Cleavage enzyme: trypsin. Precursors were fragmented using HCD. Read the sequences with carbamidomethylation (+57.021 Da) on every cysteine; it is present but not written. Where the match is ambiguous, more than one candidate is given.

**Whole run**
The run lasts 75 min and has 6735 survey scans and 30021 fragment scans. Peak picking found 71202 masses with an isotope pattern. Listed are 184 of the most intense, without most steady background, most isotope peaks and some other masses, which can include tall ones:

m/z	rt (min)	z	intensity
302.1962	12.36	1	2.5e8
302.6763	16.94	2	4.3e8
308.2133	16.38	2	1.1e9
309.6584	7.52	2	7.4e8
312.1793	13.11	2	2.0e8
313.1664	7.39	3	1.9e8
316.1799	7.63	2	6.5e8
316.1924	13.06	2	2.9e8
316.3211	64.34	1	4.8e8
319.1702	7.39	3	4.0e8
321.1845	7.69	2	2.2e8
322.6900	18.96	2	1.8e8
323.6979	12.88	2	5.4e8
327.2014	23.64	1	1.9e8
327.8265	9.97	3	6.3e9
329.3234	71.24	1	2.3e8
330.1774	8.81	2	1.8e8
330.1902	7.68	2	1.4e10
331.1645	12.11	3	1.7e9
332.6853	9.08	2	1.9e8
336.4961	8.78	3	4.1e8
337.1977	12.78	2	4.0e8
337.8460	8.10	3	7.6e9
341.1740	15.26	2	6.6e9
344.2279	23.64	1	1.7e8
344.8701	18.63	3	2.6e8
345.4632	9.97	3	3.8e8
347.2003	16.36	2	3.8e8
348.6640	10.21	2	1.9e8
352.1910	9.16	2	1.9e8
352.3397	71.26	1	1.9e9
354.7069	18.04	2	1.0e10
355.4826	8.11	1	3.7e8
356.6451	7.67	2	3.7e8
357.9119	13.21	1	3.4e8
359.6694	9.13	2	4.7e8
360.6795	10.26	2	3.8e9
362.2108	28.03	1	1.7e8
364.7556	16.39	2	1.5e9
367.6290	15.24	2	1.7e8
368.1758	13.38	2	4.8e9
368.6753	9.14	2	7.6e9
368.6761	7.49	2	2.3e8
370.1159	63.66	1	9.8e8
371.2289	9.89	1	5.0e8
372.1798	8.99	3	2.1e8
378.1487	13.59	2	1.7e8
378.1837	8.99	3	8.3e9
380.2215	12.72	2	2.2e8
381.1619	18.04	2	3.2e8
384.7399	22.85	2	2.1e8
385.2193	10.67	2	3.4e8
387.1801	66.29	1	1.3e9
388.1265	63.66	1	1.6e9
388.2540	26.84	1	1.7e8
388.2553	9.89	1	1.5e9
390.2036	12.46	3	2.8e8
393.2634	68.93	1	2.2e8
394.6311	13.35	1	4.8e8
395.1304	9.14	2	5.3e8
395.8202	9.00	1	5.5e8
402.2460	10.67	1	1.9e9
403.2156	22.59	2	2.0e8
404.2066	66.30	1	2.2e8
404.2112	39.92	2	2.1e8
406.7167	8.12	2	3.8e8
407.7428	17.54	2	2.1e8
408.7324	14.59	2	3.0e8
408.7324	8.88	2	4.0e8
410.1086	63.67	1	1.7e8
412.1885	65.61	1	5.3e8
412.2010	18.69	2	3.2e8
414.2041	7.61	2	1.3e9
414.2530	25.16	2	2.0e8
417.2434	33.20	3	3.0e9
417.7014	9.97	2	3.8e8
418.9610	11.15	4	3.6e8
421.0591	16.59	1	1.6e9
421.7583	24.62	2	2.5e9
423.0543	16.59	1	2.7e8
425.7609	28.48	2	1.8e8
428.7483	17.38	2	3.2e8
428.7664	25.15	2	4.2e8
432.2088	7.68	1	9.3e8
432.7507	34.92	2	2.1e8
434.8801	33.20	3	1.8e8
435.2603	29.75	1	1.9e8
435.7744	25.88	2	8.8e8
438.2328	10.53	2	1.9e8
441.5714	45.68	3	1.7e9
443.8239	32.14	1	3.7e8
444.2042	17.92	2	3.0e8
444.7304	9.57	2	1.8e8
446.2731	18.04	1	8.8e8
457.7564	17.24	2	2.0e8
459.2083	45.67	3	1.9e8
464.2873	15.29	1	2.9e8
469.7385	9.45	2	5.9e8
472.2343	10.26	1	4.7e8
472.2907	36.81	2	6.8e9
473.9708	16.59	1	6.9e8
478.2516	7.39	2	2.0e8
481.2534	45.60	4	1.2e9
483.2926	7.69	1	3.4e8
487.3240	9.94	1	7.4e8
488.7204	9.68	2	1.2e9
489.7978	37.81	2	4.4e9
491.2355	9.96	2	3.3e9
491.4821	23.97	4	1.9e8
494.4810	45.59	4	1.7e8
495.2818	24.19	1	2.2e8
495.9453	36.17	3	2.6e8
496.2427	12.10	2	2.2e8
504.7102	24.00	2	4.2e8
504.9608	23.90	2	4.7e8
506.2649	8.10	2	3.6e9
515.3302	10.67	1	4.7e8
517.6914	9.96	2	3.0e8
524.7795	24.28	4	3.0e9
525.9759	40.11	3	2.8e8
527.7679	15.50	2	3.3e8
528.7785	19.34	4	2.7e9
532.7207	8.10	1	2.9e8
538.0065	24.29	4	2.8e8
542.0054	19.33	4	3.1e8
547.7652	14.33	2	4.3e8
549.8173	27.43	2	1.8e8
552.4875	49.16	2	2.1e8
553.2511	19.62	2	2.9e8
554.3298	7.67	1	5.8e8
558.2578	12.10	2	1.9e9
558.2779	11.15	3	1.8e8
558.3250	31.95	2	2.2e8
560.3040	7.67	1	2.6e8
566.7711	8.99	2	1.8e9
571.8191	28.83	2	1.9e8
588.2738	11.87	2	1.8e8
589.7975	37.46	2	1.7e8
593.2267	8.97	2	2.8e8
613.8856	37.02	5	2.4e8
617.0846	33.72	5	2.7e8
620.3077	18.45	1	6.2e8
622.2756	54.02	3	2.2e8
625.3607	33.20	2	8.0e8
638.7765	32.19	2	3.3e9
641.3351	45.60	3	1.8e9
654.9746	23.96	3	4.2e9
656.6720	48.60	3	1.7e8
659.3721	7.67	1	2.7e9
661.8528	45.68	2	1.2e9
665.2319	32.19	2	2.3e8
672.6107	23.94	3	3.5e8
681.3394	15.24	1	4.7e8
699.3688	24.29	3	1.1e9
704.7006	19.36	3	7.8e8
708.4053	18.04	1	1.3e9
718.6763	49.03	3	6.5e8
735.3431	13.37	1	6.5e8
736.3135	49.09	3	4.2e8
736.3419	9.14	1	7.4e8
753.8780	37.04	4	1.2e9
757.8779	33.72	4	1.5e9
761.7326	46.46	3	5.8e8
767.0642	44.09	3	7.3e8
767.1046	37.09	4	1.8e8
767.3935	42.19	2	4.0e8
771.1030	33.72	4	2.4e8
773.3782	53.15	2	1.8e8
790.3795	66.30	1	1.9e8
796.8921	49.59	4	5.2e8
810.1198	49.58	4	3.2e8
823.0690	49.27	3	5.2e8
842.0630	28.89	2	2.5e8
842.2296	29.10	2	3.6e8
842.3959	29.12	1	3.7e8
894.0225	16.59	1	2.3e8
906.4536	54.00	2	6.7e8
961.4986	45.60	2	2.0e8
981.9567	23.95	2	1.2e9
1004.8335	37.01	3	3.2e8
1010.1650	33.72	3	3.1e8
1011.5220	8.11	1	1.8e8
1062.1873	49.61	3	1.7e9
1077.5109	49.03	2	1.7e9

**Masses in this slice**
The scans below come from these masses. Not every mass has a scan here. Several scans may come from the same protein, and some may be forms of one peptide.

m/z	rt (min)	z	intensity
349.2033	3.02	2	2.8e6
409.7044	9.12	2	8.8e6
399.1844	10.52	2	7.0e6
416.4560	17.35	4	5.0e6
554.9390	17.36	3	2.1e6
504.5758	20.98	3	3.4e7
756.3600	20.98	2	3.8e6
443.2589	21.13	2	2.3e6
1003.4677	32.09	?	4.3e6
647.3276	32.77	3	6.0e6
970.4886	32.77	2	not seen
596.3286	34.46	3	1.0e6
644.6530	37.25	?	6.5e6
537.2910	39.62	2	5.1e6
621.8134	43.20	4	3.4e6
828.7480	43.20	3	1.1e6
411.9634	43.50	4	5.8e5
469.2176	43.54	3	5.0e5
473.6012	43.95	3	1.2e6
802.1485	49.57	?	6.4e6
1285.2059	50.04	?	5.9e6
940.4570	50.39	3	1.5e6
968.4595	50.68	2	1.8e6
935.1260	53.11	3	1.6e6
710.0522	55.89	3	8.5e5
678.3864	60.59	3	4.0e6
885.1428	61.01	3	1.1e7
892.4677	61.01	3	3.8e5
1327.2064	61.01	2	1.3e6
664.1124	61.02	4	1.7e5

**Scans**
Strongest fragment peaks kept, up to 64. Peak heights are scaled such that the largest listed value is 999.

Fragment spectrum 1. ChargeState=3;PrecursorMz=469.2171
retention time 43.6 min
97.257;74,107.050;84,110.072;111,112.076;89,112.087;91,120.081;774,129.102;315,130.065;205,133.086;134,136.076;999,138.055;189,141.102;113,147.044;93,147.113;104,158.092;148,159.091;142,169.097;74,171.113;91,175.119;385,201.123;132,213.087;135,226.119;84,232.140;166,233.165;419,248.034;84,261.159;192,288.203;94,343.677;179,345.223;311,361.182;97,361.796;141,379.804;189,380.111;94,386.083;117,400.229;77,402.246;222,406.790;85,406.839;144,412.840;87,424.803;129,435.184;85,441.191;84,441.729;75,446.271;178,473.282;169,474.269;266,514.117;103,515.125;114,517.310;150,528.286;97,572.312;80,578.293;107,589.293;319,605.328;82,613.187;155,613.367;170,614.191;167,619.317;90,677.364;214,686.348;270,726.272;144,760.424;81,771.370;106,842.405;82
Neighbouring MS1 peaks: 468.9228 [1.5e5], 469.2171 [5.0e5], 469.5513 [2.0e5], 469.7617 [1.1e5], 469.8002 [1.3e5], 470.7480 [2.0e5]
Proposed peptide: AM(+15.99)LEVLYATGLR with an iron(III) ion in place of three protons (+52.911 Da) (unlocalised) (fairly confident, 90%)
Peak labels:
97.257;74 n/a,107.050;84 n/a,110.072;111 n/a,112.076;89 n/a,112.087;91 imm R-NH3,120.081;774 n/a,129.102;315 n/a,130.065;205 n/a,133.086;134 n/a,136.076;999 imm Y,138.055;189 n/a,141.102;113 n/a,147.044;93 n/a,147.113;104 n/a,158.092;148 y(1)-NH3,159.091;142 n/a,169.097;74 n/a,171.113;91 n/a,175.119;385 y(1),201.123;132 n/a,213.087;135 n/a,226.119;84 n/a,232.140;166 n/a,233.165;419 n/a,248.034;84 n/a,261.159;192 n/a,288.203;94 y(2),343.677;179 n/a,345.223;311 y(3),361.182;97 n/a,361.796;141 n/a,379.804;189 n/a,380.111;94 n/a,386.083;117 n/a,400.229;77 n/a,402.246;222 n/a,406.790;85 n/a,406.839;144 n/a,412.840;87 n/a,424.803;129 n/a,435.184;85 n/a,441.191;84 n/a,441.729;75 n/a,446.271;178 y(4),473.282;169 n/a,474.269;266 n/a,514.117;103 b(4),515.125;114 n/a,517.310;150 y(5),528.286;97 n/a,572.312;80 n/a,578.293;107 n/a,589.293;319 n/a,605.328;82 n/a,613.187;155 b(5),613.367;170 n/a,614.191;167 n/a,619.317;90 n/a,677.364;214 n/a,686.348;270 n/a,726.272;144 b(6),760.424;81 n/a,771.370;106 n/a,842.405;82 n/a

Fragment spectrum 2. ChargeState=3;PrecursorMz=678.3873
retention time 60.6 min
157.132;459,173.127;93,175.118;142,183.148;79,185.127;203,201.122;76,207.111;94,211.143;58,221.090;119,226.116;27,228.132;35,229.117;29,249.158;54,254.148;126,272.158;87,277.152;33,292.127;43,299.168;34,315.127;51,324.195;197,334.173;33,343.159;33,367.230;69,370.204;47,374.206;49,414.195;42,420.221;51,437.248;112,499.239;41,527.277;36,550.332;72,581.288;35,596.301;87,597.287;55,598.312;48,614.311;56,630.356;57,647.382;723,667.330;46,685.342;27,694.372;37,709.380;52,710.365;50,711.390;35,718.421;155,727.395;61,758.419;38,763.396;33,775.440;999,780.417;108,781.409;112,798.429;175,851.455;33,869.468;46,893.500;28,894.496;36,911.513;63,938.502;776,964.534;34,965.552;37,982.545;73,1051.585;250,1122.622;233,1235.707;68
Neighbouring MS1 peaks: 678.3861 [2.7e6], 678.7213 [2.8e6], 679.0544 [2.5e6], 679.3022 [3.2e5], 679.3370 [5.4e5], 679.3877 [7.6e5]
Proposed peptide: AISIVENALAIYGAPIYVR (confident, 99%)
Peak labels:
157.132;459 a(2),173.127;93 int IS-CO,175.118;142 y(1),183.148;79 int PI-CO,185.127;203 b(2),201.122;76 int IS,207.111;94 n/a,211.143;58 int PI,221.090;119 int YG,226.116;27 int GAP,228.132;35 n/a,229.117;29 int VE,249.158;54 int IY-CO,254.148;126 b(3)-H2O,272.158;87 b(3),277.152;33 int IY,292.127;43 int YGA,299.168;34 int NAL,315.127;51 int ENA,324.195;197 y(5)++,334.173;33 int IYG,343.159;33 int VEN,367.230;69 b(4)-H2O,370.204;47 int NALA,374.206;49 int PIY,414.195;42 int VENA,420.221;51 y(3)-NH3,437.248;112 y(3),499.239;41 n/a,527.277;36 n/a,550.332;72 y(4),581.288;35 n/a,596.301;87 n/a,597.287;55 n/a,598.312;48 n/a,614.311;56 n/a,630.356;57 y(5)-NH3,647.382;723 y(5),667.330;46 n/a,685.342;27 n/a,694.372;37 n/a,709.380;52 b(7)-H2O,710.365;50 b(7)-NH3,711.390;35 n/a,718.421;155 y(6),727.395;61 b(7),758.419;38 y(7)-NH3,763.396;33 n/a,775.440;999 y(7),780.417;108 b(8)-H2O,781.409;112 b(8)-NH3,798.429;175 b(8),851.455;33 n/a,869.468;46 n/a,893.500;28 b(9)-H2O,894.496;36 n/a,911.513;63 b(9),938.502;776 y(8),964.534;34 b(10)-H2O,965.552;37 n/a,982.545;73 b(10),1051.585;250 y(9),1122.622;233 y(10),1235.707;68 y(11)

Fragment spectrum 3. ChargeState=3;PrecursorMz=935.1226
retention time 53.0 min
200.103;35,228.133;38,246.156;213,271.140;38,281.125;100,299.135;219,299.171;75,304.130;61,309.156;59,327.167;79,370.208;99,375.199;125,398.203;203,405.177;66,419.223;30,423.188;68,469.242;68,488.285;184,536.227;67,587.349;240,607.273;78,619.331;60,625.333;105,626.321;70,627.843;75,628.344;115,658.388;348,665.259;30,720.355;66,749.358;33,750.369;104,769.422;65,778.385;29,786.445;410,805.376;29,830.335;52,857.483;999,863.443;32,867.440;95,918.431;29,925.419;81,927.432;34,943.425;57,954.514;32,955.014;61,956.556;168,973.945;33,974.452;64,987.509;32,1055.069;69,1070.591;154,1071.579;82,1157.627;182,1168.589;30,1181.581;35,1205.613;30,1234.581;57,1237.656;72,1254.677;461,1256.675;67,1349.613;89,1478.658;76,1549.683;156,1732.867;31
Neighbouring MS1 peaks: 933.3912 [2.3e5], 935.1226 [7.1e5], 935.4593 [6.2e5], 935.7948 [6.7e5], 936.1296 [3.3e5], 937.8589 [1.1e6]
Proposed peptide: unassigned

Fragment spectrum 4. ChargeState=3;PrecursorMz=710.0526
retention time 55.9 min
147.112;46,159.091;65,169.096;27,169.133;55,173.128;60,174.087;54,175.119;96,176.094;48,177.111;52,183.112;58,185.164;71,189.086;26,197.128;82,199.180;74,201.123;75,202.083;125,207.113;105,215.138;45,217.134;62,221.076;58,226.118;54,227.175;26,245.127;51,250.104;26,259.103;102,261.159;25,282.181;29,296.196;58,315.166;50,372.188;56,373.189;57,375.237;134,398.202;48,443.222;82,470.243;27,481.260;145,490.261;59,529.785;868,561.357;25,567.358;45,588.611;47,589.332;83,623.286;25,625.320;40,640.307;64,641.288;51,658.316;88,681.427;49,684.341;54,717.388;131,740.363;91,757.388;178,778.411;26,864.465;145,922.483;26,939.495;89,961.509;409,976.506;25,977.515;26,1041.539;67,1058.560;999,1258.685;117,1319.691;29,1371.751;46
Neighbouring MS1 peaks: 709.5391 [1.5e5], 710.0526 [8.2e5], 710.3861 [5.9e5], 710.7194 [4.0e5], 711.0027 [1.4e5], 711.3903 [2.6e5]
Proposed peptide: NSGLASQVISIPPFQVDLSR (confident, 99%)
Peak labels:
147.112;46 n/a,159.091;65 n/a,169.096;27 n/a,169.133;55 n/a,173.128;60 int IS-CO,174.087;54 a(2),175.119;96 y(1),176.094;48 n/a,177.111;52 n/a,183.112;58 int IS-H2O,185.164;71 n/a,189.086;26 n/a,197.128;82 n/a,199.180;74 n/a,201.123;75 int IS,202.083;125 b(2),207.113;105 n/a,215.138;45 n/a,217.134;62 n/a,221.076;58 n/a,226.118;54 n/a,227.175;26 n/a,245.127;51 y(2)-NH3,250.104;26 n/a,259.103;102 b(3),261.159;25 n/a,282.181;29 n/a,296.196;58 n/a,315.166;50 int SQV,372.188;56 b(4),373.189;57 int PFQ,375.237;134 y(3),398.202;48 n/a,443.222;82 b(5),470.243;27 int PPFQ,481.260;145 y(8)++,490.261;59 y(4),529.785;868 y(9)++,561.357;25 n/a,567.358;45 n/a,588.611;47 n/a,589.332;83 y(5),623.286;25 n/a,625.320;40 n/a,640.307;64 b(7)-H2O,641.288;51 b(7)-NH3,658.316;88 b(7),681.427;49 n/a,684.341;54 n/a,717.388;131 y(6),740.363;91 b(8)-NH3,757.388;178 b(8),778.411;26 n/a,864.465;145 y(7),922.483;26 n/a,939.495;89 b(10)-H2O,961.509;409 y(8),976.506;25 n/a,977.515;26 n/a,1041.539;67 y(9)-NH3,1058.560;999 y(9),1258.685;117 y(11),1319.691;29 n/a,1371.751;46 y(12)

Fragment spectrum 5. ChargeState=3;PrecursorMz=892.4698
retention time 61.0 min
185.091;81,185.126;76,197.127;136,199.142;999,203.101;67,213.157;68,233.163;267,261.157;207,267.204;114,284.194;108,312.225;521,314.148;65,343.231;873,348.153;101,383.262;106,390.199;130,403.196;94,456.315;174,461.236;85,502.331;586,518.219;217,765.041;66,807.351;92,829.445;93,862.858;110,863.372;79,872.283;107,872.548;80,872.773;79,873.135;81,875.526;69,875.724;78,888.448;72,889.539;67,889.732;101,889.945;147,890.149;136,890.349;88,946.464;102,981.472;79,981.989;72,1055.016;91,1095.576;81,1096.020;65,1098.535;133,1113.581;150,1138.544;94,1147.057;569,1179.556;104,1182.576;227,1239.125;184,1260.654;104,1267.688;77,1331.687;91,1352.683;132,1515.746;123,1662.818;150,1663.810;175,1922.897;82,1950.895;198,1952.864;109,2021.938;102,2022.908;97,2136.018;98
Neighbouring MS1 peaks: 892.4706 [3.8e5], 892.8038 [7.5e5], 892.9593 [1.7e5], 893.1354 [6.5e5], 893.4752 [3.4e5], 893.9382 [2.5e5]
Proposed peptide: not identified

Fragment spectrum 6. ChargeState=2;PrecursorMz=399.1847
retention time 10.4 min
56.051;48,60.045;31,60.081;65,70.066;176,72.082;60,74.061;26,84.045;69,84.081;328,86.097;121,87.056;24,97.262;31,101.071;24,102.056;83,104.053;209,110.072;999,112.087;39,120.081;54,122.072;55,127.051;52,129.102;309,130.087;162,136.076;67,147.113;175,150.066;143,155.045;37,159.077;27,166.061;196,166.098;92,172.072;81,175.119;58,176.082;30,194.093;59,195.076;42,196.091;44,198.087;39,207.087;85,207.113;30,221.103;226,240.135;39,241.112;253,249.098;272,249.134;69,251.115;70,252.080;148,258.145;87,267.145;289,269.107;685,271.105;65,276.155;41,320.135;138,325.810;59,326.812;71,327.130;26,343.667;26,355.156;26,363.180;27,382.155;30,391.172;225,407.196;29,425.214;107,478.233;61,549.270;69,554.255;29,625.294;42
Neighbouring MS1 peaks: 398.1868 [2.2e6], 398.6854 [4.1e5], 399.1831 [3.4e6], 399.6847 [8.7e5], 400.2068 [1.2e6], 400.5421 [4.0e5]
Proposed peptide: (-17.03)-QHAAMEK (confident, 99%)
Peak labels:
56.051;48 n/a,60.045;31 n/a,60.081;65 n/a,70.066;176 n/a,72.082;60 n/a,74.061;26 n/a,84.045;69 a(1),84.081;328 imm K-NH3,86.097;121 n/a,87.056;24 n/a,97.262;31 n/a,101.071;24 imm Q,102.056;83 imm E,104.053;209 imm M,110.072;999 imm H,112.087;39 n/a,120.081;54 n/a,122.072;55 n/a,127.051;52 n/a,129.102;309 y(1)-H2O,130.087;162 y(1)-NH3,136.076;67 n/a,147.113;175 y(1),150.066;143 n/a,155.045;37 n/a,159.077;27 n/a,166.061;196 n/a,166.098;92 n/a,172.072;81 n/a,175.119;58 n/a,176.082;30 n/a,194.093;59 n/a,195.076;42 n/a,196.091;44 b(4)++,198.087;39 n/a,207.087;85 n/a,207.113;30 n/a,221.103;226 a(2),240.135;39 n/a,241.112;253 n/a,249.098;272 b(2),249.134;69 n/a,251.115;70 n/a,252.080;148 n/a,258.145;87 y(2)-H2O,267.145;289 n/a,269.107;685 n/a,271.105;65 n/a,276.155;41 y(2),320.135;138 b(3),325.810;59 n/a,326.812;71 n/a,327.130;26 n/a,343.667;26 y(6)++,355.156;26 n/a,363.180;27 a(4),382.155;30 n/a,391.172;225 b(4),407.196;29 y(3),425.214;107 n/a,478.233;61 y(4),549.270;69 y(5),554.255;29 n/a,625.294;42 n/a

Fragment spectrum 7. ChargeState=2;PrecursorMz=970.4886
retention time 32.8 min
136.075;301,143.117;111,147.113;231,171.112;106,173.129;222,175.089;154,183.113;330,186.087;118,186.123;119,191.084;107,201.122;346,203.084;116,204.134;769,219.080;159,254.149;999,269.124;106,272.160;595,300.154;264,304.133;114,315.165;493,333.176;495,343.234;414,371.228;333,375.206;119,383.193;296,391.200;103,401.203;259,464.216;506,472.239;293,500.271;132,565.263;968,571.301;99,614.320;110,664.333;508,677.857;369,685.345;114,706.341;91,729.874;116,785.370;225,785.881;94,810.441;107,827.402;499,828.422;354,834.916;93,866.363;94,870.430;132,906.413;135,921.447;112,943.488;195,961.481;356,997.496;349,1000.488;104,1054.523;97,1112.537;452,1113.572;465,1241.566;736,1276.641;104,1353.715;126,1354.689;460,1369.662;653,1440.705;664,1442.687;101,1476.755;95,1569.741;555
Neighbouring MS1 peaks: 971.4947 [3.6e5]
Proposed peptide: no reliable match

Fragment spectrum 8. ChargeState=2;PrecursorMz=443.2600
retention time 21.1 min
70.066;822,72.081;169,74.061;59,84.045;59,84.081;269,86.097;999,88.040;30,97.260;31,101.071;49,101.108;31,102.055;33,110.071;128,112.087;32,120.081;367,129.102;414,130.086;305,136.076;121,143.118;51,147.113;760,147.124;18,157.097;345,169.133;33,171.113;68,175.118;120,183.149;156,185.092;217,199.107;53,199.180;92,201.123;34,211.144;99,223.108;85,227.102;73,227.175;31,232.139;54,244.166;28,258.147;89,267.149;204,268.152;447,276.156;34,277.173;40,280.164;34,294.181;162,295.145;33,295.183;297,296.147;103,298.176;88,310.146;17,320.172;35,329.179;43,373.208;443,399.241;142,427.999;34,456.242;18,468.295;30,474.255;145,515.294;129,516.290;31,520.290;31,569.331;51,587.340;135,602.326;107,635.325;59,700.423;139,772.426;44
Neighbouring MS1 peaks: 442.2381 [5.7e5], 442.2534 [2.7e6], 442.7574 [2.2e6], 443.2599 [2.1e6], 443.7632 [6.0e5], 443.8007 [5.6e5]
Proposed peptide: LGISPATAR (fairly confident, 95%)
Peak labels:
70.066;822 imm P,72.081;169 n/a,74.061;59 imm T,84.045;59 n/a,84.081;269 n/a,86.097;999 imm L/I,88.040;30 n/a,97.260;31 n/a,101.071;49 n/a,101.108;31 n/a,102.055;33 n/a,110.071;128 n/a,112.087;32 imm R-NH3,120.081;367 n/a,129.102;414 n/a,130.086;305 n/a,136.076;121 n/a,143.118;51 a(2),147.113;760 n/a,147.124;18 n/a,157.097;345 n/a,169.133;33 n/a,171.113;68 b(2),175.118;120 y(1),183.149;156 n/a,185.092;217 n/a,199.107;53 n/a,199.180;92 n/a,201.123;34 n/a,211.144;99 n/a,223.108;85 n/a,227.102;73 n/a,227.175;31 n/a,232.139;54 n/a,244.166;28 n/a,258.147;89 y(5)++,267.149;204 n/a,268.152;447 n/a,276.156;34 n/a,277.173;40 n/a,280.164;34 int ISP-H2O,294.181;162 n/a,295.145;33 n/a,295.183;297 n/a,296.147;103 n/a,298.176;88 int ISP,310.146;17 n/a,320.172;35 n/a,329.179;43 n/a,373.208;443 n/a,399.241;142 n/a,427.999;34 n/a,456.242;18 n/a,468.295;30 n/a,474.255;145 n/a,515.294;129 y(5),516.290;31 n/a,520.290;31 n/a,569.331;51 n/a,587.340;135 n/a,602.326;107 y(6),635.325;59 n/a,700.423;139 n/a,772.426;44 y(8)

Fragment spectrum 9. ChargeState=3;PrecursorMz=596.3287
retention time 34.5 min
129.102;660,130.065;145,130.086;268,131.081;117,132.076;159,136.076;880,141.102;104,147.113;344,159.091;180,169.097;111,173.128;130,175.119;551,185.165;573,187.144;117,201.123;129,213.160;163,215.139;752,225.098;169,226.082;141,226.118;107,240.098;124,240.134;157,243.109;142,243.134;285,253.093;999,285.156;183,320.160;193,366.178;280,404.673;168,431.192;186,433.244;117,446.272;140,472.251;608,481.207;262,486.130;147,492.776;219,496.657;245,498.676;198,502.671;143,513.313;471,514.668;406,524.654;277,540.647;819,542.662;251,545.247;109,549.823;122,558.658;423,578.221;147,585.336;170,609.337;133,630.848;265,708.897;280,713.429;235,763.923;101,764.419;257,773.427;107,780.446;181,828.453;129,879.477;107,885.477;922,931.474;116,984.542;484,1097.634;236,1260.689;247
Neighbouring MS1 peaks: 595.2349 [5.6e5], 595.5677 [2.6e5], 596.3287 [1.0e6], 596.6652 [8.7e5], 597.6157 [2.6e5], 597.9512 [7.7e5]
Proposed peptide: IEQGVYLVGDKLPAER (confident, 99%)
Peak labels:
129.102;660 n/a,130.065;145 n/a,130.086;268 n/a,131.081;117 n/a,132.076;159 n/a,136.076;880 imm Y,141.102;104 n/a,147.113;344 n/a,159.091;180 n/a,169.097;111 n/a,173.128;130 n/a,175.119;551 y(1),185.165;573 n/a,187.144;117 n/a,201.123;129 n/a,213.160;163 n/a,215.139;752 a(2),225.098;169 n/a,226.082;141 n/a,226.118;107 n/a,240.098;124 n/a,240.134;157 n/a,243.109;142 n/a,243.134;285 b(2),253.093;999 n/a,285.156;183 int QGV,320.160;193 int GVY,366.178;280 n/a,404.673;168 n/a,431.192;186 n/a,433.244;117 int GVYL,446.272;140 n/a,472.251;608 y(4),481.207;262 n/a,486.130;147 n/a,492.776;219 y(9)++,496.657;245 n/a,498.676;198 n/a,502.671;143 n/a,513.313;471 n/a,514.668;406 n/a,524.654;277 n/a,540.647;819 n/a,542.662;251 n/a,545.247;109 n/a,549.823;122 n/a,558.658;423 n/a,578.221;147 n/a,585.336;170 y(5),609.337;133 n/a,630.848;265 y(11)++,708.897;280 y(13)++,713.429;235 y(6),763.923;101 y(14)-H2O++,764.419;257 y(14)-NH3++,773.427;107 n/a,780.446;181 n/a,828.453;129 y(7),879.477;107 n/a,885.477;922 y(8),931.474;116 n/a,984.542;484 y(9),1097.634;236 y(10),1260.689;247 y(11)

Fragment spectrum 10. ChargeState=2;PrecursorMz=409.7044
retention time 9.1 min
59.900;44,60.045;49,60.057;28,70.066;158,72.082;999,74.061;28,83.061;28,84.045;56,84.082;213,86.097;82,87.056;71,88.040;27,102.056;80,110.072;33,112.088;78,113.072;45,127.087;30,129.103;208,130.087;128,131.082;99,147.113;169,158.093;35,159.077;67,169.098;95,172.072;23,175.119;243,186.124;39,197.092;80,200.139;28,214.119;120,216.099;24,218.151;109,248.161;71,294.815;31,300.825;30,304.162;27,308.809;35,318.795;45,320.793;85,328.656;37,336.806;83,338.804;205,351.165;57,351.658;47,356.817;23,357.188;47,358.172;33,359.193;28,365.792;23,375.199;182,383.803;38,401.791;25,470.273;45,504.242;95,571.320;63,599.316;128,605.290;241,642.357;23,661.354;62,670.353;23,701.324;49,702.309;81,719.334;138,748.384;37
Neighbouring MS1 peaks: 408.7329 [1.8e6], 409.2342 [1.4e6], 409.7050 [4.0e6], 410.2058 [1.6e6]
Proposed peptide: VNTEAER (confident, 99%)
Peak labels:
59.900;44 n/a,60.045;49 n/a,60.057;28 n/a,70.066;158 n/a,72.082;999 imm V,74.061;28 imm T,83.061;28 n/a,84.045;56 imm E-H2O,84.082;213 n/a,86.097;82 n/a,87.056;71 imm N,88.040;27 n/a,102.056;80 imm E,110.072;33 n/a,112.088;78 imm R-NH3,113.072;45 n/a,127.087;30 n/a,129.103;208 n/a,130.087;128 n/a,131.082;99 n/a,147.113;169 n/a,158.093;35 y(1)-NH3,159.077;67 n/a,169.098;95 n/a,172.072;23 n/a,175.119;243 y(1),186.124;39 a(2),197.092;80 b(2)-NH3,200.139;28 n/a,214.119;120 b(2),216.099;24 int NT,218.151;109 n/a,248.161;71 n/a,294.815;31 n/a,300.825;30 n/a,304.162;27 y(2),308.809;35 n/a,318.795;45 n/a,320.793;85 n/a,328.656;37 n/a,336.806;83 n/a,338.804;205 n/a,351.165;57 y(6)-H2O++,351.658;47 y(6)-NH3++,356.817;23 n/a,357.188;47 y(3)-H2O,358.172;33 y(3)-NH3,359.193;28 n/a,365.792;23 n/a,375.199;182 y(3),383.803;38 n/a,401.791;25 n/a,470.273;45 n/a,504.242;95 y(4),571.320;63 n/a,599.316;128 n/a,605.290;241 y(5),642.357;23 n/a,661.354;62 n/a,670.353;23 n/a,701.324;49 y(6)-H2O,702.309;81 y(6)-NH3,719.334;138 y(6),748.384;37 n/a

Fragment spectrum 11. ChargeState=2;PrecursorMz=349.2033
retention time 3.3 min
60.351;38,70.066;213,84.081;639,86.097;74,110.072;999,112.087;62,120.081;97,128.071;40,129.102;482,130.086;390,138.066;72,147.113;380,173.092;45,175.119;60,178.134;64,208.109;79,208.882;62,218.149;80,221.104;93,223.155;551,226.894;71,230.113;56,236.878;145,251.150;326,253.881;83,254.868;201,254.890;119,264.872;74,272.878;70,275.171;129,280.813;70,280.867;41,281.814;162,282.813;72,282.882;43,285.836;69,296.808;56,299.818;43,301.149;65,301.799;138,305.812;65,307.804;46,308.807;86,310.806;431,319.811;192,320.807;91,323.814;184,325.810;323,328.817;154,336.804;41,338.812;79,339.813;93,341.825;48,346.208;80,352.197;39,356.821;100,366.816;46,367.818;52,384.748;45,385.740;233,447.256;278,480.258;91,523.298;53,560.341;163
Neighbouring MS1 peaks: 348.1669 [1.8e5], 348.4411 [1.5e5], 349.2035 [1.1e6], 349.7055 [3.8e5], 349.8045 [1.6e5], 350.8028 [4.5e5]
Proposed peptide: HITAGAK (confident, 99%)
Peak labels:
60.351;38 n/a,70.066;213 n/a,84.081;639 imm K-NH3,86.097;74 imm L/I,110.072;999 imm H,112.087;62 n/a,120.081;97 n/a,128.071;40 n/a,129.102;482 y(1)-H2O,130.086;390 y(1)-NH3,138.066;72 n/a,147.113;380 y(1),173.092;45 n/a,175.119;60 n/a,178.134;64 n/a,208.109;79 n/a,208.882;62 n/a,218.149;80 y(2),221.104;93 n/a,223.155;551 a(2),226.894;71 n/a,230.113;56 int TAG,236.878;145 n/a,251.150;326 b(2),253.881;83 n/a,254.868;201 n/a,254.890;119 n/a,264.872;74 n/a,272.878;70 n/a,275.171;129 y(3),280.813;70 n/a,280.867;41 n/a,281.814;162 n/a,282.813;72 n/a,282.882;43 n/a,285.836;69 n/a,296.808;56 n/a,299.818;43 n/a,301.149;65 int TAGA,301.799;138 n/a,305.812;65 n/a,307.804;46 n/a,308.807;86 n/a,310.806;431 n/a,319.811;192 n/a,320.807;91 n/a,323.814;184 n/a,325.810;323 n/a,328.817;154 n/a,336.804;41 n/a,338.812;79 n/a,339.813;93 n/a,341.825;48 n/a,346.208;80 y(4),352.197;39 b(3),356.821;100 n/a,366.816;46 n/a,367.818;52 n/a,384.748;45 n/a,385.740;233 n/a,447.256;278 y(5),480.258;91 b(5),523.298;53 n/a,560.341;163 y(6)

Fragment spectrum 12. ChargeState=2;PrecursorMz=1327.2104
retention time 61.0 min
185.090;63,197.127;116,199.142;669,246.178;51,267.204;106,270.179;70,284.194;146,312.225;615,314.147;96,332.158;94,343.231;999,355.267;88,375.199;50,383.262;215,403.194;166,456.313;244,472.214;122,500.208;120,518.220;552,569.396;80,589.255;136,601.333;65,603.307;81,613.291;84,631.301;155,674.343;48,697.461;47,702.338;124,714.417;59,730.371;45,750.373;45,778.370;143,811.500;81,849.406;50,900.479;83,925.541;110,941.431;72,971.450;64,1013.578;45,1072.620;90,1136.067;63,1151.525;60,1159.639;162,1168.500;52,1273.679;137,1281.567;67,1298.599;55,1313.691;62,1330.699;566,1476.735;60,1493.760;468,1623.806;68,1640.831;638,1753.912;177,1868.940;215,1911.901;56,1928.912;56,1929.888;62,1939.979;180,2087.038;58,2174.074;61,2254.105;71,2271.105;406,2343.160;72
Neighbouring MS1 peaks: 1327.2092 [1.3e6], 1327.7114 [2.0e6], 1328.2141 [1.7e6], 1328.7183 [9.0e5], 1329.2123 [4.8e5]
Proposed peptide: VVIAPSFADIFYGNSFNNQLLPVK (confident, 99%)
Peak labels:
185.090;63 int PS,197.127;116 int PV,199.142;669 b(2),246.178;51 y(2),267.204;106 n/a,270.179;70 n/a,284.194;146 int VIA,312.225;615 b(3),314.147;96 int PSF-H2O,332.158;94 int PSF,343.231;999 y(3),355.267;88 a(4),375.199;50 n/a,383.262;215 b(4),403.194;166 int APSF,456.313;244 y(4),472.214;122 n/a,500.208;120 n/a,518.220;552 int PSFAD,569.396;80 y(5),589.255;136 n/a,601.333;65 n/a,603.307;81 n/a,613.291;84 n/a,631.301;155 int PSFADI,674.343;48 n/a,697.461;47 y(6),702.338;124 n/a,714.417;59 b(7),730.371;45 n/a,750.373;45 n/a,778.370;143 n/a,811.500;81 y(7),849.406;50 n/a,900.479;83 b(9),925.541;110 y(8),941.431;72 n/a,971.450;64 n/a,1013.578;45 n/a,1072.620;90 n/a,1136.067;63 y(20)++,1151.525;60 n/a,1159.639;162 y(10),1168.500;52 n/a,1273.679;137 y(11),1281.567;67 n/a,1298.599;55 n/a,1313.691;62 n/a,1330.699;566 y(12),1476.735;60 b(14)-H2O,1493.760;468 y(13),1623.806;68 y(14)-NH3,1640.831;638 y(14),1753.912;177 y(15),1868.940;215 y(16),1911.901;56 n/a,1928.912;56 n/a,1929.888;62 n/a,1939.979;180 y(17),2087.038;58 y(18),2174.074;61 y(19),2254.105;71 y(20)-NH3,2271.105;406 y(20),2343.160;72 n/a

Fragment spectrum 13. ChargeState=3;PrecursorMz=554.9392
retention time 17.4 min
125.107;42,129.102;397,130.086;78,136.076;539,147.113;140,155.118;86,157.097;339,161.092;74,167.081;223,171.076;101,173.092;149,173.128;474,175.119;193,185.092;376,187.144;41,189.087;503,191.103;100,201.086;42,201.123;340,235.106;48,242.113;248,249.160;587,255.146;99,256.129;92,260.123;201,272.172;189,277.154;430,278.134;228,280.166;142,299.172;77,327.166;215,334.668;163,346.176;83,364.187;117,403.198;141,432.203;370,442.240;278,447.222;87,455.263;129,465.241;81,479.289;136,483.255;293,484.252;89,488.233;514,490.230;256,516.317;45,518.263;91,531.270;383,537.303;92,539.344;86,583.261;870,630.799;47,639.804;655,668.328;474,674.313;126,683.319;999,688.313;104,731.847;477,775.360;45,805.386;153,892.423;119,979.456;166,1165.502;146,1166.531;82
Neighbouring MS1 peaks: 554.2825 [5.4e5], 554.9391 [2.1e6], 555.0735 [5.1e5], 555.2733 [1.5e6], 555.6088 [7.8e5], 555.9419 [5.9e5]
Proposed peptide: LSPSLGESSHHVCPR (confident, 99%)
Peak labels:
125.107;42 n/a,129.102;397 n/a,130.086;78 n/a,136.076;539 n/a,147.113;140 n/a,155.118;86 n/a,157.097;339 int SP-CO,161.092;74 n/a,167.081;223 int SP-H2O,171.076;101 n/a,173.092;149 n/a,173.128;474 a(2),175.119;193 y(1),185.092;376 int SP,187.144;41 n/a,189.087;503 n/a,191.103;100 n/a,201.086;42 n/a,201.123;340 b(2),235.106;48 n/a,242.113;248 n/a,249.160;587 n/a,255.146;99 y(2)-NH3,256.129;92 n/a,260.123;201 n/a,272.172;189 y(2),277.154;430 n/a,278.134;228 n/a,280.166;142 b(3)-H2O,299.172;77 n/a,327.166;215 n/a,334.668;163 y(5)++,346.176;83 n/a,364.187;117 n/a,403.198;141 y(6)++,432.203;370 y(3),442.240;278 n/a,447.222;87 n/a,455.263;129 n/a,465.241;81 n/a,479.289;136 n/a,483.255;293 n/a,484.252;89 n/a,488.233;514 y(13)+++,490.230;256 y(8)++,516.317;45 n/a,518.263;91 n/a,531.270;383 y(4),537.303;92 b(6)-H2O,539.344;86 n/a,583.261;870 y(10)++,630.799;47 y(11)-H2O++,639.804;655 y(11)++,668.328;474 y(5),674.313;126 y(12)-H2O++,683.319;999 y(12)++,688.313;104 n/a,731.847;477 y(13)++,775.360;45 y(14)++,805.386;153 y(6),892.423;119 y(7),979.456;166 y(8),1165.502;146 y(10),1166.531;82 n/a

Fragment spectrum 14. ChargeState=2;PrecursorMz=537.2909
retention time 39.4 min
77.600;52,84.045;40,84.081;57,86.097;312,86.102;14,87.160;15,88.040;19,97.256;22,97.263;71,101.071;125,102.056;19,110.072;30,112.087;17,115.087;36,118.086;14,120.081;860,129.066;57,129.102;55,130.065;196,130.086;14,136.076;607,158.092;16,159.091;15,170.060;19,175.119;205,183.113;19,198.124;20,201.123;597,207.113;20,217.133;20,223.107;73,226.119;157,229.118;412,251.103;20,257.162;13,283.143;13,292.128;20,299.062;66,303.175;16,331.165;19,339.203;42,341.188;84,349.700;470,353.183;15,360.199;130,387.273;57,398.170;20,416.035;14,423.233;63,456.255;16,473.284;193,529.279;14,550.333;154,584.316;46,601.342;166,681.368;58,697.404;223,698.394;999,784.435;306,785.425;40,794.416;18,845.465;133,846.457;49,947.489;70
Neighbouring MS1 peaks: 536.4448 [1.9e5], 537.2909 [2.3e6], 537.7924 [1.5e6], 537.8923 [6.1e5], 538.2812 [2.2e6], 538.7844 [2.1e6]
Proposed peptide: DLFPQIGQR (confident, 99%)
Peak labels:
77.600;52 n/a,84.045;40 imm Q-NH3,84.081;57 n/a,86.097;312 imm L/I,86.102;14 n/a,87.160;15 n/a,88.040;19 a(1),97.256;22 n/a,97.263;71 n/a,101.071;125 imm Q,102.056;19 n/a,110.072;30 n/a,112.087;17 imm R-NH3,115.087;36 n/a,118.086;14 n/a,120.081;860 imm F,129.066;57 n/a,129.102;55 n/a,130.065;196 n/a,130.086;14 n/a,136.076;607 n/a,158.092;16 y(1)-NH3,159.091;15 n/a,170.060;19 n/a,175.119;205 y(1),183.113;19 n/a,198.124;20 int PQ-CO,201.123;597 a(2),207.113;20 n/a,217.133;20 n/a,223.107;73 n/a,226.119;157 int PQ,229.118;412 b(2),251.103;20 n/a,257.162;13 n/a,283.143;13 n/a,292.128;20 n/a,299.062;66 n/a,303.175;16 y(2),331.165;19 n/a,339.203;42 int PQI,341.188;84 y(6)-NH3++,349.700;470 y(6)++,353.183;15 n/a,360.199;130 y(3),387.273;57 n/a,398.170;20 n/a,416.035;14 n/a,423.233;63 y(7)++,456.255;16 y(4)-NH3,473.284;193 y(4),529.279;14 n/a,550.333;154 n/a,584.316;46 y(5)-NH3,601.342;166 y(5),681.368;58 y(6)-NH3,697.404;223 n/a,698.394;999 y(6),784.435;306 n/a,785.425;40 n/a,794.416;18 n/a,845.465;133 y(7),846.457;49 n/a,947.489;70 n/a
Looks chimeric with: GAYSFYIVR/2 at m/z 538.28, with 129.066 (b(2)), 292.128 (b(3)), 387.273 (y(3)), 550.333 (y(4)), 697.404 (y(5)), 784.435 (y(6))

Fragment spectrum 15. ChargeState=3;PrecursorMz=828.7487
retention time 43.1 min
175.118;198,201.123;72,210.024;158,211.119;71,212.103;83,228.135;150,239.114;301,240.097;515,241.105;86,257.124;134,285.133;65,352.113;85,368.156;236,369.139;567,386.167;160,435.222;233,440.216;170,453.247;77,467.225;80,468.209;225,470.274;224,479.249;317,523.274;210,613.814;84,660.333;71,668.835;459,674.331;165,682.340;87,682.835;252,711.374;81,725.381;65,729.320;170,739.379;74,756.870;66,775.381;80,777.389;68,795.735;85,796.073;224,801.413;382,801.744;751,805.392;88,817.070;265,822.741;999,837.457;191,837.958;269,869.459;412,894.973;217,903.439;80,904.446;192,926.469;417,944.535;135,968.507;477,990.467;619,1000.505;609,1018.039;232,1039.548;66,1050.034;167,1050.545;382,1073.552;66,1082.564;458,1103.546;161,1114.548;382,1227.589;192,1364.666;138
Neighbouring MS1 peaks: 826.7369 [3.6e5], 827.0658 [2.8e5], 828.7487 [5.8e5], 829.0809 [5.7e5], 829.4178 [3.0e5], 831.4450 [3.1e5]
Proposed peptide: QQEVFDLIRDHISQTGM(+15.99)PPTR (confident, 99%)
Peak labels:
175.118;198 y(1),201.123;72 int IS,210.024;158 n/a,211.119;71 n/a,212.103;83 n/a,228.135;150 n/a,239.114;301 b(2)-H2O,240.097;515 b(2)-NH3,241.105;86 n/a,257.124;134 b(2),285.133;65 n/a,352.113;85 n/a,368.156;236 b(3)-H2O,369.139;567 b(3)-NH3,386.167;160 b(3),435.222;233 n/a,440.216;170 n/a,453.247;77 y(4)-NH3,467.225;80 b(4)-H2O,468.209;225 b(4)-NH3,470.274;224 y(4),479.249;317 n/a,523.274;210 n/a,613.814;84 b(10)-H2O++,660.333;71 n/a,668.835;459 n/a,674.331;165 y(6),682.340;87 b(11)-H2O++,682.835;252 b(11)-NH3++,711.374;81 y(7)-CH4SO,725.381;65 n/a,729.320;170 b(6)-H2O,739.379;74 b(12)-NH3++,756.870;66 n/a,775.381;80 y(7),777.389;68 n/a,795.735;85 n/a,796.073;224 n/a,801.413;382 n/a,801.744;751 n/a,805.392;88 n/a,817.070;265 n/a,822.741;999 prec-H2O+++,837.457;191 y(15)-CH4SO++,837.958;269 y(15)-CH4SO++ M+1,869.459;412 y(15)++,894.973;217 n/a,903.439;80 y(8),904.446;192 n/a,926.469;417 y(9)-CH4SO,944.535;135 n/a,968.507;477 y(17)-CH4SO++,990.467;619 y(9),1000.505;609 y(17)++,1018.039;232 y(18)-CH4SO++,1039.548;66 y(10)-CH4SO,1050.034;167 y(18)++,1050.545;382 n/a,1073.552;66 n/a,1082.564;458 y(19)-CH4SO++,1103.546;161 y(10),1114.548;382 y(19)++,1227.589;192 b(10)-NH3,1364.666;138 b(11)-NH3

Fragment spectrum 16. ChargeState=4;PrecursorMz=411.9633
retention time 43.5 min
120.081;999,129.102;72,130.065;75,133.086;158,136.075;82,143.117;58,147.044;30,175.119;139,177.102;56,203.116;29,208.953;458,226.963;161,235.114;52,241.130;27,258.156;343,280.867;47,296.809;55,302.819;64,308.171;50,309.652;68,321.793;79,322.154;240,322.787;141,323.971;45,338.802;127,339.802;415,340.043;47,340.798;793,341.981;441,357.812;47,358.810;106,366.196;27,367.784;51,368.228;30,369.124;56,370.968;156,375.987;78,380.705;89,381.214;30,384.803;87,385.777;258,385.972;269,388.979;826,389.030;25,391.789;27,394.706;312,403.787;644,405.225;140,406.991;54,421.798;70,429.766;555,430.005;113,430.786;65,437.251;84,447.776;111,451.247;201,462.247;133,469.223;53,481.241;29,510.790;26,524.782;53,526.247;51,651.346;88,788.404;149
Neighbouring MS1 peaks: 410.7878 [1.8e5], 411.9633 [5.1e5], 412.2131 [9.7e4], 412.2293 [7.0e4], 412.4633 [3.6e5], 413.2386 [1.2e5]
Proposed peptide: GIHTLEHLFAGFM(+15.99)R (confident, 99%)
Peak labels:
120.081;999 imm F,129.102;72 n/a,130.065;75 n/a,133.086;158 n/a,136.075;82 n/a,143.117;58 a(2),147.044;30 n/a,175.119;139 y(1),177.102;56 n/a,203.116;29 y(3)-CH4SO++,208.953;458 n/a,226.963;161 n/a,235.114;52 y(3)++,241.130;27 n/a,258.156;343 y(2)-CH4SO,280.867;47 n/a,296.809;55 n/a,302.819;64 n/a,308.171;50 b(3),309.652;68 n/a,321.793;79 n/a,322.154;240 y(2),322.787;141 n/a,323.971;45 n/a,338.802;127 n/a,339.802;415 n/a,340.043;47 n/a,340.798;793 n/a,341.981;441 n/a,357.812;47 n/a,358.810;106 n/a,366.196;27 n/a,367.784;51 n/a,368.228;30 n/a,369.124;56 n/a,370.968;156 n/a,375.987;78 n/a,380.705;89 n/a,381.214;30 n/a,384.803;87 n/a,385.777;258 n/a,385.972;269 n/a,388.979;826 n/a,389.030;25 n/a,391.789;27 n/a,394.706;312 b(7)++,403.787;644 n/a,405.225;140 y(3)-CH4SO,406.991;54 n/a,421.798;70 n/a,429.766;555 n/a,430.005;113 n/a,430.786;65 n/a,437.251;84 n/a,447.776;111 n/a,451.247;201 b(8)++,462.247;133 y(4)-CH4SO,469.223;53 y(3),481.241;29 int HTLE,510.790;26 n/a,524.782;53 b(9)++,526.247;51 y(4),651.346;88 b(6),788.404;149 b(7)

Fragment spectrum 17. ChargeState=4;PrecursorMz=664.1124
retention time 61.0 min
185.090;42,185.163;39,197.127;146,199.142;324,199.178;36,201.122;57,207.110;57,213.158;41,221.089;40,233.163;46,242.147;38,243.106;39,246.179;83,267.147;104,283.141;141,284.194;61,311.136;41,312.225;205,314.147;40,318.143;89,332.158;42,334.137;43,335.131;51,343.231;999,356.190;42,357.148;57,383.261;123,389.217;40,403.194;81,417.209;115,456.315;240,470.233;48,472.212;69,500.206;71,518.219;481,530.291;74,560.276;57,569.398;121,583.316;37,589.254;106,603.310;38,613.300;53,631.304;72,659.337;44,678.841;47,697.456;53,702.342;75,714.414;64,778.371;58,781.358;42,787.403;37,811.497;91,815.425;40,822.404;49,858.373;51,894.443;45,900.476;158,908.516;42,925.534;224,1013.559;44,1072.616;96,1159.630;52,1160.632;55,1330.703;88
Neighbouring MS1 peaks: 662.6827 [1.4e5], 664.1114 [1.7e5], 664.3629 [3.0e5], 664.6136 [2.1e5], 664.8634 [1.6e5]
Same neutral mass as scan 12, at another charge and at about the same time. Shared peaks include that scan's y(3), y(4), y(5), y(6), y(7), y(8), y(10) and y(12).
Proposed peptide: VVIAPSFADIFYGNSFNNQLLPVK (fairly confident, 90%)
Peak labels:
185.090;42 int PS,185.163;39 int VI-CO,197.127;146 int PV,199.142;324 b(2),199.178;36 n/a,201.122;57 n/a,207.110;57 n/a,213.158;41 int VI,221.089;40 int YG,233.163;46 n/a,242.147;38 int QL,243.106;39 int NQ,246.179;83 y(2),267.147;104 n/a,283.141;141 int FY-CO,284.194;61 int VIA,311.136;41 int FY,312.225;205 b(3),314.147;40 int PSF-H2O,318.143;89 n/a,332.158;42 int PSF,334.137;43 int FAD,335.131;51 int YGN,343.231;999 y(3),356.190;42 int NQL,357.148;57 int NNQ,383.261;123 b(4),389.217;40 n/a,403.194;81 int APSF,417.209;115 n/a,456.315;240 y(4),470.233;48 int NNQL,472.212;69 n/a,500.206;71 n/a,518.219;481 int PSFAD,530.291;74 n/a,560.276;57 n/a,569.398;121 y(5),583.316;37 n/a,589.254;106 n/a,603.310;38 n/a,613.300;53 n/a,631.304;72 int PSFADI,659.337;44 n/a,678.841;47 n/a,697.456;53 y(6),702.342;75 n/a,714.414;64 b(7),778.371;58 n/a,781.358;42 n/a,787.403;37 n/a,811.497;91 y(7),815.425;40 n/a,822.404;49 n/a,858.373;51 n/a,894.443;45 n/a,900.476;158 b(9),908.516;42 y(8)-NH3,925.534;224 y(8),1013.559;44 b(10),1072.616;96 y(9),1159.630;52 y(10),1160.632;55 b(11),1330.703;88 y(12)

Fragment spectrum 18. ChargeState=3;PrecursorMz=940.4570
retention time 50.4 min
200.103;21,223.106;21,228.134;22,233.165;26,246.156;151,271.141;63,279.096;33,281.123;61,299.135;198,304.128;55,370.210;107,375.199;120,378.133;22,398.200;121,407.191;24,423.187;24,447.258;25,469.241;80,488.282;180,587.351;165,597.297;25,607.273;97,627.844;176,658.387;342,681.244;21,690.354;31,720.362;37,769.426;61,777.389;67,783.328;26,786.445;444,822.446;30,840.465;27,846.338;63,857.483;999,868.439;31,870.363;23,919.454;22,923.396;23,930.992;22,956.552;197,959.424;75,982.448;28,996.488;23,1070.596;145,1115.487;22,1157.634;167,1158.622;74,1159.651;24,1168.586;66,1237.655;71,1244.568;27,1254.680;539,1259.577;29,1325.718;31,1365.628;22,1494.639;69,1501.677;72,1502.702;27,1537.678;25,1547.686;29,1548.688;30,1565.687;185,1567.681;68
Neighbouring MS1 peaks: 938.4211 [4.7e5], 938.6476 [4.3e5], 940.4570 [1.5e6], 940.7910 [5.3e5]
Proposed peptide: no reliable match

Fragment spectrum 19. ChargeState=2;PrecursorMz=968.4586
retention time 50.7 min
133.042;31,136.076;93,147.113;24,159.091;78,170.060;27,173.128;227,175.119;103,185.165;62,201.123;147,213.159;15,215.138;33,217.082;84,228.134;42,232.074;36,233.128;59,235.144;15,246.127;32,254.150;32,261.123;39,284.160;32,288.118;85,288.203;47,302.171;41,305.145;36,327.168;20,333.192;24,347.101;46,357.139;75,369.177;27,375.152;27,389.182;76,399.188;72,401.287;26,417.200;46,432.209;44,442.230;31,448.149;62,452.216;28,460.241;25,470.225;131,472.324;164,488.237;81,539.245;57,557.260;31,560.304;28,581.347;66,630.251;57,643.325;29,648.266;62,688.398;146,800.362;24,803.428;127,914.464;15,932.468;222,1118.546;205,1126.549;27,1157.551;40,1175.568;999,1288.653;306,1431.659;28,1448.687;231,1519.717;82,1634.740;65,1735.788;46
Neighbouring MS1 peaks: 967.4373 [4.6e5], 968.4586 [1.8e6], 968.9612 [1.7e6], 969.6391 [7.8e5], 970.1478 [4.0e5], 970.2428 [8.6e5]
Proposed peptide: no confident match

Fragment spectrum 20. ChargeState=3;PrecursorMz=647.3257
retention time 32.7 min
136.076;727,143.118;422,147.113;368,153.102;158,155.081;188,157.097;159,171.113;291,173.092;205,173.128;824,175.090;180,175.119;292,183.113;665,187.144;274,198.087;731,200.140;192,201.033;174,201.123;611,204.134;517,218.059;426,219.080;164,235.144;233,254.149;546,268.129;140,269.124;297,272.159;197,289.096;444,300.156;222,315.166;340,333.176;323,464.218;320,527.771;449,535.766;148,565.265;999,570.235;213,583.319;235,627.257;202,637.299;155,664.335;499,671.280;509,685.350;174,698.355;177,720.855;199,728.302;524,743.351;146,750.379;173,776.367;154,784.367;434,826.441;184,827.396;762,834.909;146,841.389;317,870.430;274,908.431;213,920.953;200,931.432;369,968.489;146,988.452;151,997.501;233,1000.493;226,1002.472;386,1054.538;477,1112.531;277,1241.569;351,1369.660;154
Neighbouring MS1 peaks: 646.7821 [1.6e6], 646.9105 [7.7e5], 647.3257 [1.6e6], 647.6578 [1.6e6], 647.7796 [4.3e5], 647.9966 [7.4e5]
Proposed peptide: unknown

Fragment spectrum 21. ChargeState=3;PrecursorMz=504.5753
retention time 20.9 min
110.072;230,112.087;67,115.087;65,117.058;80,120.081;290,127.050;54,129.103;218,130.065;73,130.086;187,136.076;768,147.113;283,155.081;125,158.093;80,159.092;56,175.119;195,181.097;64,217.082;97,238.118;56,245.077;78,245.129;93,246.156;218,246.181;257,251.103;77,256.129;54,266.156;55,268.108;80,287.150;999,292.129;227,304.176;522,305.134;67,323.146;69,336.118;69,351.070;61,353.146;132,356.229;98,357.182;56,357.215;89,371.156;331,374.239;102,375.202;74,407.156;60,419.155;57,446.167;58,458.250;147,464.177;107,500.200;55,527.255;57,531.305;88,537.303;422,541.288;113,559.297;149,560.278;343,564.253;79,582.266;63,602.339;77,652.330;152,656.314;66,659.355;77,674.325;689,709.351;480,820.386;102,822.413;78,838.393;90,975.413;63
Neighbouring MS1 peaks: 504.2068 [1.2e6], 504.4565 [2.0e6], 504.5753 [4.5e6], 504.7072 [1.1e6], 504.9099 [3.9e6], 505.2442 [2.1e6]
Proposed peptide: FRPGTDEGDYQVK (confident, 99%)
Peak labels:
110.072;230 n/a,112.087;67 imm R-NH3,115.087;65 n/a,117.058;80 n/a,120.081;290 imm F,127.050;54 n/a,129.103;218 y(1)-H2O,130.065;73 n/a,130.086;187 y(1)-NH3,136.076;768 imm Y,147.113;283 y(1),155.081;125 int PG,158.093;80 n/a,159.092;56 n/a,175.119;195 n/a,181.097;64 n/a,217.082;97 int TD,238.118;56 int PGT-H2O,245.077;78 int DE,245.129;93 n/a,246.156;218 n/a,246.181;257 y(2),251.103;77 n/a,256.129;54 int PGT,266.156;55 n/a,268.108;80 n/a,287.150;999 b(2)-NH3,292.129;227 int YQ,304.176;522 b(2),305.134;67 n/a,323.146;69 n/a,336.118;69 int GDY,351.070;61 n/a,353.146;132 n/a,356.229;98 y(3)-H2O,357.182;56 n/a,357.215;89 y(3)-NH3,371.156;331 int PGTD,374.239;102 y(3),375.202;74 n/a,407.156;60 int DYQ,419.155;57 n/a,446.167;58 n/a,458.250;147 b(4),464.177;107 int GDYQ,500.200;55 int PGTDE,527.255;57 n/a,531.305;88 a(5),537.303;422 y(4),541.288;113 b(5)-H2O,559.297;149 b(5),560.278;343 n/a,564.253;79 n/a,582.266;63 n/a,602.339;77 n/a,652.330;152 y(5),656.314;66 b(6)-H2O,659.355;77 n/a,674.325;689 b(6),709.351;480 y(6),820.386;102 y(7)-H2O,822.413;78 n/a,838.393;90 y(7),975.413;63 b(9)

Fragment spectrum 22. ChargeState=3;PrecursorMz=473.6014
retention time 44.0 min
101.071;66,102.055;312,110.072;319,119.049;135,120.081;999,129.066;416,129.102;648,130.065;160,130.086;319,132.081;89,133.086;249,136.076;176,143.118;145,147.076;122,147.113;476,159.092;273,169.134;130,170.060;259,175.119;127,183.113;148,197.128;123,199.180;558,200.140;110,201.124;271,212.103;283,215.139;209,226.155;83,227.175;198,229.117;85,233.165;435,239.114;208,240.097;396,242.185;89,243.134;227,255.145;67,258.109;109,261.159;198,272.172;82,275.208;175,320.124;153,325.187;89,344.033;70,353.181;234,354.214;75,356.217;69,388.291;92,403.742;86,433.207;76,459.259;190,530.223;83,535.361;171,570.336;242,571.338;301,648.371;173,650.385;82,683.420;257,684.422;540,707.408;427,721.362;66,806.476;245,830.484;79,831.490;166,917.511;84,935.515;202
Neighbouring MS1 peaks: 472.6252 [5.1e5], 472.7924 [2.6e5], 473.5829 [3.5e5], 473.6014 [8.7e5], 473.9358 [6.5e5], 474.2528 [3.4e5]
Proposed peptide: EQLLEVGDFLKK (confident, 99%)
Peak labels:
101.071;66 imm Q,102.055;312 a(1),110.072;319 n/a,119.049;135 n/a,120.081;999 imm F,129.066;416 n/a,129.102;648 y(1)-H2O,130.065;160 n/a,130.086;319 y(1)-NH3,132.081;89 n/a,133.086;249 n/a,136.076;176 n/a,143.118;145 n/a,147.076;122 n/a,147.113;476 y(1),159.092;273 n/a,169.134;130 n/a,170.060;259 n/a,175.119;127 n/a,183.113;148 n/a,197.128;123 n/a,199.180;558 n/a,200.140;110 n/a,201.124;271 n/a,212.103;283 n/a,215.139;209 n/a,226.155;83 n/a,227.175;198 n/a,229.117;85 n/a,233.165;435 n/a,239.114;208 n/a,240.097;396 b(2)-H2O,242.185;89 n/a,243.134;227 n/a,255.145;67 n/a,258.109;109 b(2),261.159;198 n/a,272.172;82 n/a,275.208;175 y(2),320.124;153 int GDF,325.187;89 n/a,344.033;70 n/a,353.181;234 b(3)-H2O,354.214;75 n/a,356.217;69 int LLE,388.291;92 y(3),403.742;86 y(7)++,433.207;76 int GDFL,459.259;190 y(8)-H2O++,530.223;83 n/a,535.361;171 y(4),570.336;242 n/a,571.338;301 n/a,648.371;173 n/a,650.385;82 y(5),683.420;257 n/a,684.422;540 n/a,707.408;427 y(6),721.362;66 n/a,806.476;245 y(7),830.484;79 n/a,831.490;166 n/a,917.511;84 y(8)-H2O,935.515;202 y(8)

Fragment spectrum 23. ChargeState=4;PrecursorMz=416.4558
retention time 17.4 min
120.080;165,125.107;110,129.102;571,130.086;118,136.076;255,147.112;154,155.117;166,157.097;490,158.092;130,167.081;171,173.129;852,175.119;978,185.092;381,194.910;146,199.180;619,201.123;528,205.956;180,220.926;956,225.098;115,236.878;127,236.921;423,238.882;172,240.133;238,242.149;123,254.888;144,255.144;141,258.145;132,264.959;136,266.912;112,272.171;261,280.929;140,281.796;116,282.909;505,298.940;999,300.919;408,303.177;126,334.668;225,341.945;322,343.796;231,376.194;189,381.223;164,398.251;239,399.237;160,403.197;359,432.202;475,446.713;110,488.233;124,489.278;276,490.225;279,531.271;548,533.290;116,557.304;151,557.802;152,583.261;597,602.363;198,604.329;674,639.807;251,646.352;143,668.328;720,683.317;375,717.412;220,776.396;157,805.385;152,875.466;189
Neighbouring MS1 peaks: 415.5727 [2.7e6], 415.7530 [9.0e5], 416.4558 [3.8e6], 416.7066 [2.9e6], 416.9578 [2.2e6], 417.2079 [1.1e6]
Same neutral mass as scan 13, at another charge and at about the same time. Recurring here: that scan's y(5)++, y(6), y(6)++, y(8)++, y(10)++, y(11)++, y(12)++ and y(13)+++.
Proposed peptide: LSPSLGESSHHVCPR (confident, 99%)
Peak labels:
120.080;165 n/a,125.107;110 n/a,129.102;571 n/a,130.086;118 n/a,136.076;255 n/a,147.112;154 n/a,155.117;166 n/a,157.097;490 n/a,158.092;130 y(1)-NH3,167.081;171 n/a,173.129;852 a(2),175.119;978 y(1),185.092;381 n/a,194.910;146 n/a,199.180;619 n/a,201.123;528 b(2),205.956;180 n/a,220.926;956 n/a,225.098;115 n/a,236.878;127 n/a,236.921;423 n/a,238.882;172 n/a,240.133;238 int SLG-H2O,242.149;123 n/a,254.888;144 n/a,255.144;141 y(2)-NH3,258.145;132 int SLG,264.959;136 n/a,266.912;112 n/a,272.171;261 y(2),280.929;140 n/a,281.796;116 n/a,282.909;505 n/a,298.940;999 n/a,300.919;408 n/a,303.177;126 n/a,334.668;225 y(5)++,341.945;322 n/a,343.796;231 n/a,376.194;189 n/a,381.223;164 n/a,398.251;239 n/a,399.237;160 n/a,403.197;359 y(6)++,432.202;475 y(3),446.713;110 y(7)++,488.233;124 y(13)+++,489.278;276 n/a,490.225;279 y(8)++,531.271;548 y(4),533.290;116 n/a,557.304;151 n/a,557.802;152 n/a,583.261;597 y(10)++,602.363;198 n/a,604.329;674 n/a,639.807;251 y(11)++,646.352;143 n/a,668.328;720 y(5),683.317;375 y(12)++,717.412;220 n/a,776.396;157 n/a,805.385;152 y(6),875.466;189 n/a

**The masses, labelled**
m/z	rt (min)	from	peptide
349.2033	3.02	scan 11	HITAGAK
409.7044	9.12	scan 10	VNTEAER
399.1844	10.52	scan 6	(-17.03)-QHAAMEK
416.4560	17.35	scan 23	LSPSLGESSHHVCPR
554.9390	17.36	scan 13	LSPSLGESSHHVCPR
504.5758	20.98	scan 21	FRPGTDEGDYQVK
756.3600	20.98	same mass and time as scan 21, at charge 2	FRPGTDEGDYQVK
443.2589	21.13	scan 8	LGISPATAR
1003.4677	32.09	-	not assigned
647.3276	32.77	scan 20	not assigned
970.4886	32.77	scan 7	not assigned
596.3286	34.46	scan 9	IEQGVYLVGDKLPAER
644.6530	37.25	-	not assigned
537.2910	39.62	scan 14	DLFPQIGQR
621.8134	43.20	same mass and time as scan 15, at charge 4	QQEVFDLIRDHISQTGM(+15.99)PPTR
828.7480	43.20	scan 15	QQEVFDLIRDHISQTGM(+15.99)PPTR
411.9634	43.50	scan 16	GIHTLEHLFAGFM(+15.99)R
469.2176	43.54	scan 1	AM(+15.99)LEVLYATGLR + an iron(III) ion in place of three protons (+52.911 Da) (site open)
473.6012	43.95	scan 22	EQLLEVGDFLKK
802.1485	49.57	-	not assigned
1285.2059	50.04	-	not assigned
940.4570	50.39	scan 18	not assigned
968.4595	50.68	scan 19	not assigned
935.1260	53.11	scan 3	not assigned
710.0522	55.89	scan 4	NSGLASQVISIPPFQVDLSR
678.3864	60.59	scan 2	AISIVENALAIYGAPIYVR
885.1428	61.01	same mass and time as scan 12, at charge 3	VVIAPSFADIFYGNSFNNQLLPVK
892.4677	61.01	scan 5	not assigned
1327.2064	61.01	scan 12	VVIAPSFADIFYGNSFNNQLLPVK
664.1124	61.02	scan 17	VVIAPSFADIFYGNSFNNQLLPVK